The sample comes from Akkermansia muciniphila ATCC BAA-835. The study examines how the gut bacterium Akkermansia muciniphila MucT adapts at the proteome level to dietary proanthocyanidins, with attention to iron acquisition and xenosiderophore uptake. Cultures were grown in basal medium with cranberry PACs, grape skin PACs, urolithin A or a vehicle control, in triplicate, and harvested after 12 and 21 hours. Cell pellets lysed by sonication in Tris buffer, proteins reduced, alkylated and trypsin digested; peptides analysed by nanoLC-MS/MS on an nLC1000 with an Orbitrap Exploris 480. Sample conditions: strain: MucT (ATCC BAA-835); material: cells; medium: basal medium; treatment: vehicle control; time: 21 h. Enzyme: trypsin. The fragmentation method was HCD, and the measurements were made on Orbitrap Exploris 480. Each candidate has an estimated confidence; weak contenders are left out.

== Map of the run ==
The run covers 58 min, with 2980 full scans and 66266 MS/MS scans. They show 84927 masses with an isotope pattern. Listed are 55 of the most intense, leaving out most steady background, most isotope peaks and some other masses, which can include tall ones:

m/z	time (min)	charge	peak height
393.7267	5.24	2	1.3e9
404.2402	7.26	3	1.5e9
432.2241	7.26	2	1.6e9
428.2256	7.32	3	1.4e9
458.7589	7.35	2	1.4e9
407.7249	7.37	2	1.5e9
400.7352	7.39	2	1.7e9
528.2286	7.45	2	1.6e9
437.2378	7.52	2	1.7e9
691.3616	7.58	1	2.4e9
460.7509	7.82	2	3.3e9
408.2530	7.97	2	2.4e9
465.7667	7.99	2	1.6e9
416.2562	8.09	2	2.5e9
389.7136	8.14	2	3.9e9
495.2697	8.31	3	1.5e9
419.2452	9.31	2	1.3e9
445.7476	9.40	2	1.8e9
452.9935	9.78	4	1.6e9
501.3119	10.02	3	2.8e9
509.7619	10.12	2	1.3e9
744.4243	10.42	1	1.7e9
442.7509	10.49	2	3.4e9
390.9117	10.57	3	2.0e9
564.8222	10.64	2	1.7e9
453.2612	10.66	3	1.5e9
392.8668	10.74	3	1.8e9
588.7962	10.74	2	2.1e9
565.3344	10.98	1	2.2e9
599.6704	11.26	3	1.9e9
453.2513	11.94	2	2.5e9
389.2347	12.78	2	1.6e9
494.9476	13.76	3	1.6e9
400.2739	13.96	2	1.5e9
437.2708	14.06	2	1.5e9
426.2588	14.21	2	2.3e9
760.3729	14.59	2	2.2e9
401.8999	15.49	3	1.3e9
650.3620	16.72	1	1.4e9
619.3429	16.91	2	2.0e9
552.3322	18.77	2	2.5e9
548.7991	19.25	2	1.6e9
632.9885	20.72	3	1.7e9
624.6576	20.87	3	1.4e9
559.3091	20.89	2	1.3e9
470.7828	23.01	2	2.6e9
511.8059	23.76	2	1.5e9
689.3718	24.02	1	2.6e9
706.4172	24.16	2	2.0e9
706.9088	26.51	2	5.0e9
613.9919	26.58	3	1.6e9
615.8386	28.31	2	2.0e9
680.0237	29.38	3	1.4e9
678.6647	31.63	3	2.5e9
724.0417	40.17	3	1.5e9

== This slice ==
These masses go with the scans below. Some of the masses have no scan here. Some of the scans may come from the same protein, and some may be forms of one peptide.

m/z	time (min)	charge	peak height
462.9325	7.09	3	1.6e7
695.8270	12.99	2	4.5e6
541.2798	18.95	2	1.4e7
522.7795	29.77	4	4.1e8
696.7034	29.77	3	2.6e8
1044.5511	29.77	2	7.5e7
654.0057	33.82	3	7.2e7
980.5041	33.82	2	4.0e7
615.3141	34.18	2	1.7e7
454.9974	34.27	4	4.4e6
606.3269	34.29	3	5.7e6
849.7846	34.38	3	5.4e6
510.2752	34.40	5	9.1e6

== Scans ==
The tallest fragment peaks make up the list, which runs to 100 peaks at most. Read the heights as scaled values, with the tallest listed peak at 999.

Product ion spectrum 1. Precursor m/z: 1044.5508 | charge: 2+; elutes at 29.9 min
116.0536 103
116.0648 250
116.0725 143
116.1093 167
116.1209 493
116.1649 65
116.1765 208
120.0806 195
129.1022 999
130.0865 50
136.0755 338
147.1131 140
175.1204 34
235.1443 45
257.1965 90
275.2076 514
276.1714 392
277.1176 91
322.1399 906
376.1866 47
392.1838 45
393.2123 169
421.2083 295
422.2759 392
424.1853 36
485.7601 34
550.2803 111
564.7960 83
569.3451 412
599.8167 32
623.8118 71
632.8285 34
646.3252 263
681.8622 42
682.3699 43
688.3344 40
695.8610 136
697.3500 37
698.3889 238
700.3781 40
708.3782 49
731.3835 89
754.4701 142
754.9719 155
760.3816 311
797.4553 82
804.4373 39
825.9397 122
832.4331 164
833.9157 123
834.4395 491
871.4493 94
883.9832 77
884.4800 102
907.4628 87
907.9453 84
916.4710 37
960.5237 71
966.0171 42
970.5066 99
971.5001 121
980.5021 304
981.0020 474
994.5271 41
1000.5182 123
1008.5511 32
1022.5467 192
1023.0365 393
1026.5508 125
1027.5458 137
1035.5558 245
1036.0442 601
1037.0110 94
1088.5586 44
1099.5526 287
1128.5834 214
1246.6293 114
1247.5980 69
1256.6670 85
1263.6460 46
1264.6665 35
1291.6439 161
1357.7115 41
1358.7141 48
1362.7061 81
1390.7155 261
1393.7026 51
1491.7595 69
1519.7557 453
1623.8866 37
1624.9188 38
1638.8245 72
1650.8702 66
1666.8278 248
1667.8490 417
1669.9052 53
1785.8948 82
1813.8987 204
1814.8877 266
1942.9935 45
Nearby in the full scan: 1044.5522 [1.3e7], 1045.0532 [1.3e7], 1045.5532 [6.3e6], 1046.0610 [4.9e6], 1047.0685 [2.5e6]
Identified fragments:
147.1131 → y1 +K
275.2076 → y2 +K
422.2759 → y3 +F
569.3451 → y4 +F
698.3889 → y5 +E
797.4553 → y6 +V
960.5237 → y7 +Y
1256.6670 → y10 +PAQ
1357.7115 → y11 +T
883.9832 → y15(2+)
322.1399 → b3 +TGY
421.2083 → b4 +V
731.3835 → b7 +PGR
832.4331 → b8 +T
1000.5182 → b10 +PA
1128.5834 → b11 +Q
564.7960 → b11(2+)
1291.6439 → b12 +Y
646.3252 → b12(2+)
1390.7155 → b13 +V
695.8610 → b13(2+)
1519.7557 → b14 +E
760.3816 → b14(2+)
1666.8278 → b15 +F
833.9157 → b15(2+)
1813.8987 → b16 +F
971.5001 → b17(2+) +K
129.1022 → y1-H2O
130.0865 → y1-NH3
257.1965 → y2-H2O
1650.8702 → y14-NH3
825.9397 → y14-NH3(2+)
393.2123 → a4
804.4373 → a8
1263.6460 → a12
1491.7595 → a14
1638.8245 → a15
1785.8948 → a16
1036.0442 → precursor-NH3(2+)
276.1714 → internal-FK
277.1176 → internal-EF
376.1866 → internal-VEF
392.1838 → internal-YVE
424.1853 → internal-EFF
688.3344 → internal-PAQYVE
120.0806 → imm F
136.0755 → imm Y
884.4800 → y15(2+)+i
1358.7141 → y11+i
1814.8877 → b16+i
Ranking:
#1 TGYVPGRTPAQYVEFFKK	0.99
From: Thioredoxin domain-containing protein (Amuc_2057, B2UP96)

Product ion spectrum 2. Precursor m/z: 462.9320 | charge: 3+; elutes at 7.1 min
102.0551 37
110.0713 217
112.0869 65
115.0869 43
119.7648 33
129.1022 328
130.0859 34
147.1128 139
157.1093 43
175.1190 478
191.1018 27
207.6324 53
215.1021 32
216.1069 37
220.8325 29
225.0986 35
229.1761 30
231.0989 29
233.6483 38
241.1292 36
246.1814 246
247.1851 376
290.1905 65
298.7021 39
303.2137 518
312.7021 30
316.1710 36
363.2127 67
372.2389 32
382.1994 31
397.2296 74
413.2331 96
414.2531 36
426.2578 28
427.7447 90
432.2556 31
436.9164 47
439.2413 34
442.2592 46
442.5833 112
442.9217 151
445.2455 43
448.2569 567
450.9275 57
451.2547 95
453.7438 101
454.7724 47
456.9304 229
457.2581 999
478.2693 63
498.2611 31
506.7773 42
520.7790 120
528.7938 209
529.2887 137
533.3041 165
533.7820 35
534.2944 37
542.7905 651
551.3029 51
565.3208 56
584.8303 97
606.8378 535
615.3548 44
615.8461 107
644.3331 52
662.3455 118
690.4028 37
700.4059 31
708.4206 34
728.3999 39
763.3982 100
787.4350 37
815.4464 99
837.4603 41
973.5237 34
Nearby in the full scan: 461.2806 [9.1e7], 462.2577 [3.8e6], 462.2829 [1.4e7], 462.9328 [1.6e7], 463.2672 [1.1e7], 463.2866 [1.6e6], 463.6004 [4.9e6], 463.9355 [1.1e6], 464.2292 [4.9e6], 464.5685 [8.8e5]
Identified fragments:
175.1190 → y1 +R
303.2137 → y2 +K
432.2556 → y3 +E
533.3041 → y4 +T
662.3455 → y5 +E
763.3982 → y6 +T
382.1994 → y6(2+)
973.5237 → y8 +PL
565.3208 → y9(2+) +R
414.2531 → b3 +TRR
207.6324 → b3(2+)
312.7021 → b5(2+) +PL
427.7447 → b7(2+) +TE
478.2693 → b8(2+) +T
542.7905 → b9(2+) +E
606.8378 → b10(2+) +K
157.1093 → y1-H2O
644.3331 → y5-H2O
241.1292 → b2-NH3
397.2296 → b3-NH3
708.4206 → b6-NH3
837.4603 → b7-NH3
533.7820 → b9-H2O(2+)
456.9304 → precursor-H2O(3+)
457.2581 → precursor-NH3(3+)
231.0989 → internal-TE
102.0551 → imm E
112.0869 → imm R-NH3
Ranking:
#1 TRRPLTETEKR	0.99
From: peptide-methionine (R)-S-oxide reductase (Amuc_1329, B2UKN0)

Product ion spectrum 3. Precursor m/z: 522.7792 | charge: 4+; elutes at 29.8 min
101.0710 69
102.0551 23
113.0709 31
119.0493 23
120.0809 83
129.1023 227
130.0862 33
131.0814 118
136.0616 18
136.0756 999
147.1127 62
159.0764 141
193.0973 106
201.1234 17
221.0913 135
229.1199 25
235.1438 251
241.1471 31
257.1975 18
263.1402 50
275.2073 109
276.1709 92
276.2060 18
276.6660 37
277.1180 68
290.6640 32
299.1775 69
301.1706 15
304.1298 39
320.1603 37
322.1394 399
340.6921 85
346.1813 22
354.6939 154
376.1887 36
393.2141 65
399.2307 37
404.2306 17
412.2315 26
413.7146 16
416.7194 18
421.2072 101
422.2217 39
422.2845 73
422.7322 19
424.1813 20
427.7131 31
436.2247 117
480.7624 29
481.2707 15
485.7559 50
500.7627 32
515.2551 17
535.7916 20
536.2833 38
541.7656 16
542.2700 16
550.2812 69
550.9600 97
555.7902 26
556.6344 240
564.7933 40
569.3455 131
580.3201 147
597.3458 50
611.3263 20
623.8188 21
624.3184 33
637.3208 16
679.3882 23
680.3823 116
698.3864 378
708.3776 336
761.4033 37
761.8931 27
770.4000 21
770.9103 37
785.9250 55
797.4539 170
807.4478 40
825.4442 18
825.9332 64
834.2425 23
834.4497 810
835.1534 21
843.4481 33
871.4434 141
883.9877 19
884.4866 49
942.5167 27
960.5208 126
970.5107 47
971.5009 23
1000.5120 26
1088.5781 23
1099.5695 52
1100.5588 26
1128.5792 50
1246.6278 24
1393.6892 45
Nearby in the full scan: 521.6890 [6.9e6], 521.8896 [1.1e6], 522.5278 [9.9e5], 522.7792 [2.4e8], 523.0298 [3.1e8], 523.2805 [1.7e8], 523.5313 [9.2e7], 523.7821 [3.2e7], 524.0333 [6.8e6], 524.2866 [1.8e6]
The same neutral mass as scan 1, at another charge and at about the same time. Recurring here: scan 1's b17(2+), y1, y2, y4, y5, y6, y7 and y15(2+).
Identified fragments:
147.1127 → y1 +K
275.2073 → y2 +K
569.3455 → y4 +FF
698.3864 → y5 +E
797.4539 → y6 +V
399.2307 → y6(2+)
960.5208 → y7 +Y
480.7624 → y7(2+)
1088.5781 → y8 +Q
785.9250 → y13(2+)
834.4497 → y14(2+) +P
556.6344 → y14(3+)
883.9877 → y15(2+) +V
159.0764 → b2 +TG
322.1394 → b3 +Y
421.2072 → b4 +V
416.7194 → b8(2+)
1000.5120 → b10 +PA
500.7627 → b10(2+)
1128.5792 → b11 +Q
564.7933 → b11(2+)
971.5009 → b17(2+)
129.1023 → y1-H2O
130.0862 → y1-NH3
257.1975 → y2-H2O
276.6660 → y4-NH3(2+)
680.3823 → y5-H2O
340.6921 → y5-H2O(2+)
942.5167 → y7-H2O
535.7916 → y8-H2O(2+)
536.2833 → y8-NH3(2+)
825.4442 → y14-H2O(2+)
825.9332 → y14-NH3(2+)
304.1298 → b3-H2O
555.7902 → b11-H2O(2+)
637.3208 → b12-H2O(2+)
131.0814 → a2
393.2141 → a4
193.0973 → internal-GY-CO
201.1234 → internal-VE-CO
221.0913 → internal-GY
229.1199 → internal-VE
235.1438 → internal-YV-CO
263.1402 → internal-YV
276.1709 → internal-FK
277.1180 → internal-EF
320.1603 → internal-GYV
376.1887 → internal-VEF
412.2315 → internal-PGRT
580.3201 → internal-PGRTPA
101.0710 → imm Q
102.0551 → imm E
120.0809 → imm F
136.0756 → imm Y
Ranking:
#1 TGYVPGRTPAQYVEFFKK	0.99
From: Thioredoxin domain-containing protein (Amuc_2057, B2UP96)

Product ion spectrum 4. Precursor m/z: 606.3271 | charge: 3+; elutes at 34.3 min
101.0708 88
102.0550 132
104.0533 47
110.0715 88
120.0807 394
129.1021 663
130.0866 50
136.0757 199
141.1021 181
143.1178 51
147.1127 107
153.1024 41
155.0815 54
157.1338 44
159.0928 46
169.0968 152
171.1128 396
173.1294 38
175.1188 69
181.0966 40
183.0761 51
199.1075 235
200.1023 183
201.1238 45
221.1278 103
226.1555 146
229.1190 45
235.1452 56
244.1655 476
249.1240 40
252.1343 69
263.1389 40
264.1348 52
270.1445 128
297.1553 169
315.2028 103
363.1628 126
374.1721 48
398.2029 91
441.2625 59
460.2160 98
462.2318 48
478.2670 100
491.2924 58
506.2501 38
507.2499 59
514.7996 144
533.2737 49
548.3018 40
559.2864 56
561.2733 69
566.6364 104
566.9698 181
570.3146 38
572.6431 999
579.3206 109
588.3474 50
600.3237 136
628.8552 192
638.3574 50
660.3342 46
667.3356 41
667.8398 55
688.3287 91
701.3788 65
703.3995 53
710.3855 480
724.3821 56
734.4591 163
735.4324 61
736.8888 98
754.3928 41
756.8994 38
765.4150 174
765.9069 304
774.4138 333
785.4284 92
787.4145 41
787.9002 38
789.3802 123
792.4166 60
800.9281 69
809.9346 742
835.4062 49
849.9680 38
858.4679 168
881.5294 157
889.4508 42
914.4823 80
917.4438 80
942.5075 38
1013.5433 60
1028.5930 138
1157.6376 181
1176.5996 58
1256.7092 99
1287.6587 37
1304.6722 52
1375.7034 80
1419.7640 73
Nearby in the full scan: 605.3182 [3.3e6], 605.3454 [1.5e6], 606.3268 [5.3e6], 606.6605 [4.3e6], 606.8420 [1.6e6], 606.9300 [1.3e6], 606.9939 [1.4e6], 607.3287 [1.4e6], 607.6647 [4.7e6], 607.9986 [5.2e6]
Identified fragments:
147.1127 → y1 +K
244.1655 → y2 +P
315.2028 → y3 +A
478.2670 → y4 +Y
734.4591 → y6 +KK
881.5294 → y7 +F
441.2625 → y7(2+)
1028.5930 → y8 +F
514.7996 → y8(2+)
1157.6376 → y9 +E
579.3206 → y9(2+)
1256.7092 → y10 +V
628.8552 → y10(2+)
1419.7640 → y11 +Y
710.3855 → y11(2+)
774.4138 → y12(2+) +Q
809.9346 → y13(2+) +A
858.4679 → y14(2+) +P
572.6431 → y14(3+)
199.1075 → b2 +TP
270.1445 → b3 +A
398.2029 → b4 +Q
660.3342 → b6 +YV
789.3802 → b7 +E
787.4145 → b13(2+)
129.1021 → y1-H2O
130.0866 → y1-NH3
226.1555 → y2-H2O
570.3146 → y9-H2O(2+)
701.3788 → y11-H2O(2+)
765.4150 → y12-H2O(2+)
765.9069 → y12-NH3(2+)
800.9281 → y13-H2O(2+)
181.0966 → b2-H2O
252.1343 → b3-H2O
171.1128 → a2
600.3237 → precursor-H2O(3+)
141.1021 → internal-PA-CO
169.0968 → internal-PA
200.1023 → internal-AQ
201.1238 → internal-VE-CO
229.1190 → internal-VE
235.1452 → internal-YV-CO
263.1389 → internal-YV
297.1553 → internal-PAQ
460.2160 → internal-PAQY
462.2318 → internal-AQYV
559.2864 → internal-PAQYV
688.3287 → internal-PAQYVE
101.0708 → imm Q
102.0550 → imm E
120.0807 → imm F
136.0757 → imm Y
Ranking:
#1 TPAQYVEFFKKYAPK	0.99
From: Thioredoxin domain-containing protein (Amuc_2057, B2UP96)

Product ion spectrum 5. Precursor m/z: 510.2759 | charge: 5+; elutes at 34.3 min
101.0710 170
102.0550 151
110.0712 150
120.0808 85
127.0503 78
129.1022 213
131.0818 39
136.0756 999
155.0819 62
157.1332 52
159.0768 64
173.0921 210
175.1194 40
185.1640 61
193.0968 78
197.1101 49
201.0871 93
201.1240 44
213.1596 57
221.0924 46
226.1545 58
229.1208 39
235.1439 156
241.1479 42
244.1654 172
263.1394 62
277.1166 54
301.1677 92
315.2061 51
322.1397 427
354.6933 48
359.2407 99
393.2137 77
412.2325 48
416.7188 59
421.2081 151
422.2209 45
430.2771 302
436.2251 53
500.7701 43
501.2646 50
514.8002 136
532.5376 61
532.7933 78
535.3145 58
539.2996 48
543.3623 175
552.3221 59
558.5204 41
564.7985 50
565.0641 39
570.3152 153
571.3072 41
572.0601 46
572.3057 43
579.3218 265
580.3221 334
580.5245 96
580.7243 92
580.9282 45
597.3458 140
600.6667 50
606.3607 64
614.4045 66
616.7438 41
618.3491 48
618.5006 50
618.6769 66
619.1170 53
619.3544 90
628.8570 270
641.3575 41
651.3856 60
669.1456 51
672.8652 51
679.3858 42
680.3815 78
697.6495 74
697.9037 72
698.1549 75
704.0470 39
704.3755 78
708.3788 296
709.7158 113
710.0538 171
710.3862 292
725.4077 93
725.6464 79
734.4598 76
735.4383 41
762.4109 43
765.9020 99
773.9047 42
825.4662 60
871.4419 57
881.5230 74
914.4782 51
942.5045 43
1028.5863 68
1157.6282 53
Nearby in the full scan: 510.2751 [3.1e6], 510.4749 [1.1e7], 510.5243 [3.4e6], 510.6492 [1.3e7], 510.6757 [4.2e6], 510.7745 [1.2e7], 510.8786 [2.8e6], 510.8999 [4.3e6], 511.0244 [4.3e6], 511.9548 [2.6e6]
Against scan 3, this peptide measures about 459.26 Da heavier. Shared peaks include scan 3's b2, b3, b4, b8(2+), b10(2+) and b11(2+). Moved by the same mass, divided by the ion's charge: that scan's y1 to 606.3607 (y5 here), y2 to 734.4598 (y6 here), y4 to 1028.5863 (y8 here), y5 to 1157.6282 (y9 here), y6(2+) to 628.8570 (y10(2+) here).
Identified fragments:
244.1654 → y2 +PK
315.2061 → y3 +A
606.3607 → y5 +KY
734.4598 → y6 +K
881.5230 → y7 +F
1028.5863 → y8 +F
514.8002 → y8(2+)
1157.6282 → y9 +E
579.3218 → y9(2+)
628.8570 → y10(2+) +V
710.3862 → y11(2+) +Y
709.7158 → y18(3+)
159.0768 → b2 +TG
322.1397 → b3 +Y
421.2081 → b4 +V
416.7188 → b8(2+)
500.7701 → b10(2+) +PA
564.7985 → b11(2+) +Q
129.1022 → y1-H2O
226.1545 → y2-H2O
570.3152 → y9-H2O(2+)
765.9020 → y12-NH3(2+)
131.0818 → a2
393.2137 → a4
412.2325 → internal-PGRT
580.3221 → internal-PGRTPA
101.0710 → imm Q
102.0550 → imm E
120.0808 → imm F
136.0756 → imm Y
710.0538 → y18(3+)+i
Ranking:
#1 TGYVPGRTPAQYVEFFKKYAPK	0.99
From: Thioredoxin domain-containing protein (Amuc_2057, B2UP96)

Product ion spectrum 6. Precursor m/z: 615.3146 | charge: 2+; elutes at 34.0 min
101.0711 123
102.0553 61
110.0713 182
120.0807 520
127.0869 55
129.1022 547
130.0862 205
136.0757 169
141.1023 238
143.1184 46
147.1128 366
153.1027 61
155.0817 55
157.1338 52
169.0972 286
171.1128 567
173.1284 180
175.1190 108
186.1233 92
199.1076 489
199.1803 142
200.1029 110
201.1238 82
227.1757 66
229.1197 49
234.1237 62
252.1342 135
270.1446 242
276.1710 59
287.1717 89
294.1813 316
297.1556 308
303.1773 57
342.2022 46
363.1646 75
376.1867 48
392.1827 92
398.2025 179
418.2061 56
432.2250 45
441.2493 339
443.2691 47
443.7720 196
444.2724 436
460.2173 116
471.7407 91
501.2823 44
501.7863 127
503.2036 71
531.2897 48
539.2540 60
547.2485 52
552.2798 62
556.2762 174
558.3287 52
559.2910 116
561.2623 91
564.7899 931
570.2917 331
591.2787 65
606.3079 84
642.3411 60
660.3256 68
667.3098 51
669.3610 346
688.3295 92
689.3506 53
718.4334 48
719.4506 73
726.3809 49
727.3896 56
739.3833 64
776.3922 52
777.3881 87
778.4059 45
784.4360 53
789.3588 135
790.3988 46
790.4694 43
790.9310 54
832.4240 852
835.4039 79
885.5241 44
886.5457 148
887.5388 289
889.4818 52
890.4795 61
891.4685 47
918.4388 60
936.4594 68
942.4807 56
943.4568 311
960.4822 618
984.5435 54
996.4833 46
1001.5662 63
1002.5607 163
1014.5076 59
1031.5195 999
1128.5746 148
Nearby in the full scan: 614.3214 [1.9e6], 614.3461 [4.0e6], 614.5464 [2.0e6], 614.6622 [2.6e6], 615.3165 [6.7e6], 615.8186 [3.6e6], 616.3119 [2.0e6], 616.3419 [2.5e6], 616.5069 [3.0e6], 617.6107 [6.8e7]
Against scan 4, the neutral mass is about 587.34 Da lighter. Recurring here: scan 4's b2, b3, b4 and y1. Shifted by that mass: that scan's y7 to 294.1813 (y2 here), y8 to 441.2493 (y3 here), y9 to 570.2917 (y4 here), y10 to 669.3610 (y5 here), y11 to 832.4240 (y6 here).
Identified fragments:
147.1128 → y1 +K
294.1813 → y2 +F
441.2493 → y3 +F
570.2917 → y4 +E
669.3610 → y5 +V
832.4240 → y6 +Y
960.4822 → y7 +Q
1031.5195 → y8 +A
1128.5746 → y9 +P
564.7899 → y9(2+)
199.1076 → b2 +TP
270.1446 → b3 +A
398.2025 → b4 +Q
561.2623 → b5 +Y
129.1022 → y1-H2O
130.0862 → y1-NH3
276.1710 → y2-H2O
552.2798 → y4-H2O
942.4807 → y7-H2O
943.4568 → y7-NH3
471.7407 → y7-H2O(2+)
556.2762 → y9-NH3(2+)
252.1342 → b3-H2O
918.4388 → b8-H2O
171.1128 → a2
606.3079 → precursor-H2O(2+)
141.1023 → internal-PA-CO
169.0972 → internal-PA
200.1029 → internal-AQ
201.1238 → internal-VE-CO
229.1197 → internal-VE
297.1556 → internal-PAQ
363.1646 → internal-AQY
376.1867 → internal-VEF
392.1827 → internal-YVE
460.2173 → internal-PAQY
539.2540 → internal-YVEF
559.2910 → internal-PAQYV
688.3295 → internal-PAQYVE
101.0711 → imm Q
102.0553 → imm E
120.0807 → imm F
136.0757 → imm Y
Ranking:
#1 TPAQYVEFFK	0.99
From: Thioredoxin domain-containing protein (Amuc_2057, B2UP96)

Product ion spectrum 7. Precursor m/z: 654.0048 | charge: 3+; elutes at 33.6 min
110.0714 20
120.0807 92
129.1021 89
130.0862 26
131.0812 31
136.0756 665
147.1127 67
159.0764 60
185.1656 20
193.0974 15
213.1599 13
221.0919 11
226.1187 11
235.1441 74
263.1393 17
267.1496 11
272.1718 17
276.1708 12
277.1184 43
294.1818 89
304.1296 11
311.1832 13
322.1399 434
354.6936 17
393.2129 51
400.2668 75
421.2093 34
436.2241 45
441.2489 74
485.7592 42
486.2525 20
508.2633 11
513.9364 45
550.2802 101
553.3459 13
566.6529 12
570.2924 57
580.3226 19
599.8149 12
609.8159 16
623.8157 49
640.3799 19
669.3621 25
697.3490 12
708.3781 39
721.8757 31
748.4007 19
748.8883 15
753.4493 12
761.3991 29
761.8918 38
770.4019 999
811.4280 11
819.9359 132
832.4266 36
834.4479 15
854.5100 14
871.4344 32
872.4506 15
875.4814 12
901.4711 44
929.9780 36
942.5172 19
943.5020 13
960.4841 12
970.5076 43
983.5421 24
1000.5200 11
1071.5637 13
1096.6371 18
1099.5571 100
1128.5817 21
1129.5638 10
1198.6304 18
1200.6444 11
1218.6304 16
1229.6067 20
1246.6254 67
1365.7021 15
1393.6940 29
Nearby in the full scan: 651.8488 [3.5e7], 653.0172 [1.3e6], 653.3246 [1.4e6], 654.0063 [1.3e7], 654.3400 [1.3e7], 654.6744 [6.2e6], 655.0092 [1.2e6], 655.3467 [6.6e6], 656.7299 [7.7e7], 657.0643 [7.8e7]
Compared with scan 1, the neutral mass is about 128.09 Da lighter. Recurring here: scan 1's b3, b4, b8, b10, b11 and y1. Moved by the same mass, divided by the ion's charge: that scan's y3 to 294.1818 (y2 here), y4 to 441.2489 (y3 here), y5 to 570.2924 (y4 here), y6 to 669.3621 (y5 here), y15(2+) to 819.9359 (y14(2+) here).
Identified fragments:
147.1127 → y1 +K
294.1818 → y2 +F
441.2489 → y3 +F
570.2924 → y4 +E
669.3621 → y5 +V
960.4841 → y7 +QY
721.8757 → y12(2+)
770.4019 → y13(2+) +P
819.9359 → y14(2+) +V
901.4711 → y15(2+) +Y
929.9780 → y16(2+) +G
159.0764 → b2 +TG
322.1399 → b3 +Y
421.2093 → b4 +V
832.4266 → b8
1000.5200 → b10 +PA
1128.5817 → b11 +Q
129.1021 → y1-H2O
130.0862 → y1-NH3
276.1708 → y2-H2O
761.3991 → y13-H2O(2+)
761.8918 → y13-NH3(2+)
811.4280 → y14-NH3(2+)
304.1296 → b3-H2O
131.0812 → a2
393.2129 → a4
193.0974 → internal-GY-CO
221.0919 → internal-GY
235.1441 → internal-YV-CO
263.1393 → internal-YV
277.1184 → internal-EF
311.1832 → internal-PGR
580.3226 → internal-PGRTPA
120.0807 → imm F
136.0756 → imm Y
Ranking:
#1 TGYVPGRTPAQYVEFFK	0.99
From: Thioredoxin domain-containing protein (Amuc_2057, B2UP96)

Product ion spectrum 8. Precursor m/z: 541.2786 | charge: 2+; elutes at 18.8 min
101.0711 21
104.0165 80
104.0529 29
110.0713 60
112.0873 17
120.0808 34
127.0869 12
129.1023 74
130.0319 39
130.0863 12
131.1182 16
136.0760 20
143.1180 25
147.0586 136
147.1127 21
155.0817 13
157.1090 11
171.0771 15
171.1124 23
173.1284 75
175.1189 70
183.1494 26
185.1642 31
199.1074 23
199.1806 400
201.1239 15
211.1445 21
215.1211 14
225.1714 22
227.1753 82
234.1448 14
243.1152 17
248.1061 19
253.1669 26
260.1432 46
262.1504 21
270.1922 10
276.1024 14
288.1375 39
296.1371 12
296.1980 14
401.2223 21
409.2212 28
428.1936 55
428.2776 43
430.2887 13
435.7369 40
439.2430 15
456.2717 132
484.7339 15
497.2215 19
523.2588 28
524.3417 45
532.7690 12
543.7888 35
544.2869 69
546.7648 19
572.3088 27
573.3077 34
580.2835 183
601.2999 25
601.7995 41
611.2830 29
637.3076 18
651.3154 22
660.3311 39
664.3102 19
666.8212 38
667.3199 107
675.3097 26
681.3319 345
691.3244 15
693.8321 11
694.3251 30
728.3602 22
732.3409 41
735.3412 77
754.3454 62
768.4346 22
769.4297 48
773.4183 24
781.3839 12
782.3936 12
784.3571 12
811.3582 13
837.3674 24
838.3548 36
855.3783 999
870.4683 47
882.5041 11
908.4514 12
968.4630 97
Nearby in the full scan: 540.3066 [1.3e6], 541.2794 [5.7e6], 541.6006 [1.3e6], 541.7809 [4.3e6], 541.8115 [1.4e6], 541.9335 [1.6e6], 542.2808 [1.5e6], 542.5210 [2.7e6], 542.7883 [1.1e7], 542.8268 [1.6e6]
Identified fragments:
175.1189 → y1 +R
262.1504 → y2 +S
409.2212 → y3 +F
523.2588 → y4 +N
580.2835 → y5 +G
681.3319 → y6 +T
855.3783 → y7 +C(+71.04)
428.1936 → y7(2+)
968.4630 → y8 +I
484.7339 → y8(2+)
227.1753 → b2 +II
401.2223 → b3 +C(+71.04)
157.1090 → y1-H2O
664.3102 → y6-NH3
837.3674 → y7-H2O
838.3548 → y7-NH3
199.1806 → a2
532.7690 → precursor-NH3(2+)
248.1061 → internal-C(+71.04)T-CO
260.1432 → internal-IC(+71.04)-CO
276.1024 → internal-C(+71.04)T
288.1375 → internal-IC(+71.04)
112.0873 → imm R-NH3
120.0808 → imm F
Ranking:
#1 IIC(+71.04)TGNFSR	0.90
From: UDP-galactopyranose mutase (Amuc_1072, B2UR13)

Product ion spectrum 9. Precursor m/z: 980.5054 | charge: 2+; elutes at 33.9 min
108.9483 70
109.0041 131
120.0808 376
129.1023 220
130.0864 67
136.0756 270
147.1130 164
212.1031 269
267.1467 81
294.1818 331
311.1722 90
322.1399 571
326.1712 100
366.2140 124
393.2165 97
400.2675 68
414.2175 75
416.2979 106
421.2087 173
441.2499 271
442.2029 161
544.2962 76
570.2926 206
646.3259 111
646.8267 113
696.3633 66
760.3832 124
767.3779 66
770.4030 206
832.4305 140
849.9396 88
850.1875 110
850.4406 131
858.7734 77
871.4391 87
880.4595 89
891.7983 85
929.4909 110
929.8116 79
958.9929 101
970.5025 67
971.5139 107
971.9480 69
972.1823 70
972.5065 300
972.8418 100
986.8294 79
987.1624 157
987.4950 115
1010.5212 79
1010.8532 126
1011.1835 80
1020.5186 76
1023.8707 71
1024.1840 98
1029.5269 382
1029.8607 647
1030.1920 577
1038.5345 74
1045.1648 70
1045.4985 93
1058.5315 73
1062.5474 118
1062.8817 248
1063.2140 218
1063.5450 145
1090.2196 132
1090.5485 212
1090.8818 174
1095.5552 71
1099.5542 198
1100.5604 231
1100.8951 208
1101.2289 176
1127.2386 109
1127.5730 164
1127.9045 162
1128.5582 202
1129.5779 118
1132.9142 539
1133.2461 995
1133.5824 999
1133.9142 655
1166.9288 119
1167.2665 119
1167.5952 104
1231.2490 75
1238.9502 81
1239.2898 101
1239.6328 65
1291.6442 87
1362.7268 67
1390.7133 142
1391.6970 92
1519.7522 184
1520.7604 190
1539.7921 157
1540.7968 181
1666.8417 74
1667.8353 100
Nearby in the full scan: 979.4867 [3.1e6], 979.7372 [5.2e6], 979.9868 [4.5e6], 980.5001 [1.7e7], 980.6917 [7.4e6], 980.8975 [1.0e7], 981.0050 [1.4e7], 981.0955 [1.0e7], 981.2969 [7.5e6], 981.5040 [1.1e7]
The same neutral mass as scan 7, at another charge and at about the same time. The peaks in common include that scan's b3, b4, b8, y1, y2, y3, y4 and y13(2+).
Identified fragments:
147.1130 → y1 +K
294.1818 → y2 +F
441.2499 → y3 +F
570.2926 → y4 +E
1539.7921 → y13
770.4030 → y13(2+)
322.1399 → b3 +TGY
421.2087 → b4 +V
832.4305 → b8
929.4909 → b9 +P
1291.6442 → b12 +AQY
646.3259 → b12(2+)
1390.7133 → b13 +V
1519.7522 → b14 +E
760.3832 → b14(2+)
129.1023 → y1-H2O
130.0864 → y1-NH3
393.2165 → a4
1362.7268 → a13
120.0808 → imm F
136.0756 → imm Y
646.8267 → b12(2+)+i
1520.7604 → b14+i
1540.7968 → y13+i
Ranking:
#1 TGYVPGRTPAQYVEFFK	0.99
From: Thioredoxin domain-containing protein (Amuc_2057, B2UP96)

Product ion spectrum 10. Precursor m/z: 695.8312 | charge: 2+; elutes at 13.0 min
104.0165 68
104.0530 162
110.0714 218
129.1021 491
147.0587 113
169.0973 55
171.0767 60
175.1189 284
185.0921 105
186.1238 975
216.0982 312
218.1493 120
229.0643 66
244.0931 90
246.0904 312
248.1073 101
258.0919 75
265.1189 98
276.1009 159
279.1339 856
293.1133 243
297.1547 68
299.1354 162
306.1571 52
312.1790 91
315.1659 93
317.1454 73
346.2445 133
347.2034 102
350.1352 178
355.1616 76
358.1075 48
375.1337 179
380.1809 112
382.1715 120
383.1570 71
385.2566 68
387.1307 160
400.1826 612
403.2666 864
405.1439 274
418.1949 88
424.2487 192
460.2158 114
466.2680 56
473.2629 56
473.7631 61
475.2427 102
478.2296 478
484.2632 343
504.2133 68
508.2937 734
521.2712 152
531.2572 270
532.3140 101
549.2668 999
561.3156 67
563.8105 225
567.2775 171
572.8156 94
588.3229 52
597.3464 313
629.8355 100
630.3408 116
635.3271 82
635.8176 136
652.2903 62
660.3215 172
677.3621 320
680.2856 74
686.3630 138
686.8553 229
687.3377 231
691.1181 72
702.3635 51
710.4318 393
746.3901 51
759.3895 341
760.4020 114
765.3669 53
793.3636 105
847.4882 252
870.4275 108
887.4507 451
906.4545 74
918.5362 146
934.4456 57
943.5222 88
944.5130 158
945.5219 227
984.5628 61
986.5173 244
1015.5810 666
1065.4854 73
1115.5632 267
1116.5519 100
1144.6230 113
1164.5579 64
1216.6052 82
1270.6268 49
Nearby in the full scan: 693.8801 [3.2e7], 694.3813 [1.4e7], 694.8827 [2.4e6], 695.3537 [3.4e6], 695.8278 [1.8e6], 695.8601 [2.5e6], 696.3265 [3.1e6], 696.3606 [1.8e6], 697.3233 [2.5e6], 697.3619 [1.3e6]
Identified fragments:
175.1189 → y1 +R
312.1790 → y2 +H
475.2427 → y3 +Y
588.3229 → y4 +L
702.3635 → y5 +N
759.3895 → y6 +G
887.4507 → y7 +Q
986.5173 → y8 +V
1115.5632 → y9 +E
1216.6052 → y10 +T
276.1009 → b2 +C(+71.04)T
405.1439 → b3 +E
504.2133 → b4 +V
870.4275 → y7-NH3
258.0919 → b2-H2O
387.1307 → b3-H2O
147.0587 → a1
248.1073 → a2
110.0714 → imm H
Ranking:
#1 C(+71.04)TEVQGNLYHR	0.90
From: UDP-galactopyranose mutase (Amuc_1072, B2UR13)

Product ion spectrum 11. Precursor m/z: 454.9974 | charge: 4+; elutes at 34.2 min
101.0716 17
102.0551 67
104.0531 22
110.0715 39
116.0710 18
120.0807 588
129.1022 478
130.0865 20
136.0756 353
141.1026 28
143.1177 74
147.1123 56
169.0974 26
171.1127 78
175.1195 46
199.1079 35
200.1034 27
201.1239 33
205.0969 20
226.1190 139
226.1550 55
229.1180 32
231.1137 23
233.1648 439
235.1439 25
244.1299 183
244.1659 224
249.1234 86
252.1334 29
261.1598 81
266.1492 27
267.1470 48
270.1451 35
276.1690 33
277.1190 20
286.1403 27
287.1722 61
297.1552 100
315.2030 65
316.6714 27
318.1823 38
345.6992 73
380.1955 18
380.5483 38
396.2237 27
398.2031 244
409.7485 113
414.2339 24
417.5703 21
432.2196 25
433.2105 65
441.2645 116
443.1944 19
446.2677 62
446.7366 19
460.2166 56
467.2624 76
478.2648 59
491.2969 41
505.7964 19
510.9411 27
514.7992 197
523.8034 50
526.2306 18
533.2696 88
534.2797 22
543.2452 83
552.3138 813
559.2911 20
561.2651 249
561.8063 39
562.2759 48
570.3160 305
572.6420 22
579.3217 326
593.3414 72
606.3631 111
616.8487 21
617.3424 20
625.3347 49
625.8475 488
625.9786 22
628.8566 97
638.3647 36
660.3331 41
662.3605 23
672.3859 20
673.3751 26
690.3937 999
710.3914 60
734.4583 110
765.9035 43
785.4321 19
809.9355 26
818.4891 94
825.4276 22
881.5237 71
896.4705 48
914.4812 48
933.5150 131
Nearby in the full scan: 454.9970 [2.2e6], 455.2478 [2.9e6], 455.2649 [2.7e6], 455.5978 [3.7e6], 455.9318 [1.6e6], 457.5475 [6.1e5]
The same neutral mass as scan 4, at another charge and at about the same time. Recurring here: scan 4's y7, y7(2+), y8(2+), y9(2+), y10(2+), y11(2+), y13(2+) and y14(3+).
Identified fragments:
147.1123 → y1 +K
244.1659 → y2 +P
315.2030 → y3 +A
478.2648 → y4 +Y
606.3631 → y5 +K
734.4583 → y6 +K
881.5237 → y7 +F
441.2645 → y7(2+)
514.7992 → y8(2+) +F
579.3217 → y9(2+) +E
628.8566 → y10(2+) +V
710.3914 → y11(2+) +Y
809.9355 → y13(2+) +AQ
572.6420 → y14(3+) +P
199.1079 → b2 +TP
270.1451 → b3 +A
398.2031 → b4 +Q
561.2651 → b5 +Y
660.3331 → b6 +V
129.1022 → y1-H2O
130.0865 → y1-NH3
226.1550 → y2-H2O
570.3160 → y9-H2O(2+)
765.9035 → y12-NH3(2+)
252.1334 → b3-H2O
380.1955 → b4-H2O
171.1127 → a2
533.2696 → a5
297.1552 → internal-PAQ
460.2166 → internal-PAQY
491.2969 → internal-KKYA
559.2911 → internal-PAQYV
101.0716 → imm Q
102.0551 → imm E
120.0807 → imm F
136.0756 → imm Y
Ranking:
#1 TPAQYVEFFKKYAPK	0.99
From: Thioredoxin domain-containing protein (Amuc_2057, B2UP96)
Likely interfering peptide: LFGLDKPFGTIR [z=3] - y1 175.1195, b2 261.1598, b3 318.1823, y5 593.3414, y6 690.3937, y7 818.4891, y8 933.5150

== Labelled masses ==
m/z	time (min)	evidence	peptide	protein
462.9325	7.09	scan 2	TRRPLTETEKR	peptide-methionine (R)-S-oxide reductase (B2UKN0)
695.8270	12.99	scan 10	C(+71.04)TEVQGNLYHR	UDP-galactopyranose mutase (B2UR13)
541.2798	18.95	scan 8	IIC(+71.04)TGNFSR	UDP-galactopyranose mutase (B2UR13)
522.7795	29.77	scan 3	TGYVPGRTPAQYVEFFKK	Thioredoxin domain-containing protein (B2UP96)
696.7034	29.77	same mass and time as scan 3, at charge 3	TGYVPGRTPAQYVEFFKK	Thioredoxin domain-containing protein (B2UP96)
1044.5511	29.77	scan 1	TGYVPGRTPAQYVEFFKK	Thioredoxin domain-containing protein (B2UP96)
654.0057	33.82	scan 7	TGYVPGRTPAQYVEFFK	Thioredoxin domain-containing protein (B2UP96)
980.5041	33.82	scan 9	TGYVPGRTPAQYVEFFK	Thioredoxin domain-containing protein (B2UP96)
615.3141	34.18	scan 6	TPAQYVEFFK	Thioredoxin domain-containing protein (B2UP96)
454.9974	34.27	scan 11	TPAQYVEFFKKYAPK	Thioredoxin domain-containing protein (B2UP96)
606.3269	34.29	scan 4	TPAQYVEFFKKYAPK	Thioredoxin domain-containing protein (B2UP96)
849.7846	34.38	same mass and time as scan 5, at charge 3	TGYVPGRTPAQYVEFFKKYAPK	Thioredoxin domain-containing protein (B2UP96)
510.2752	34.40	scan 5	TGYVPGRTPAQYVEFFKKYAPK	Thioredoxin domain-containing protein (B2UP96)

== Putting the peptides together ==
- Scans 1, 3, 4, 5, 6, 7, 9 and 11: 5 peptides of Thioredoxin domain-containing protein (Amuc_2057, B2UP96). These scans cover residues 141-162 of its 167 residues.
- Scans 8 and 10: 2 peptides of UDP-galactopyranose mutase (Amuc_1072, B2UR13). These scans cover residues 42-52 and 308-316 of its 421 residues.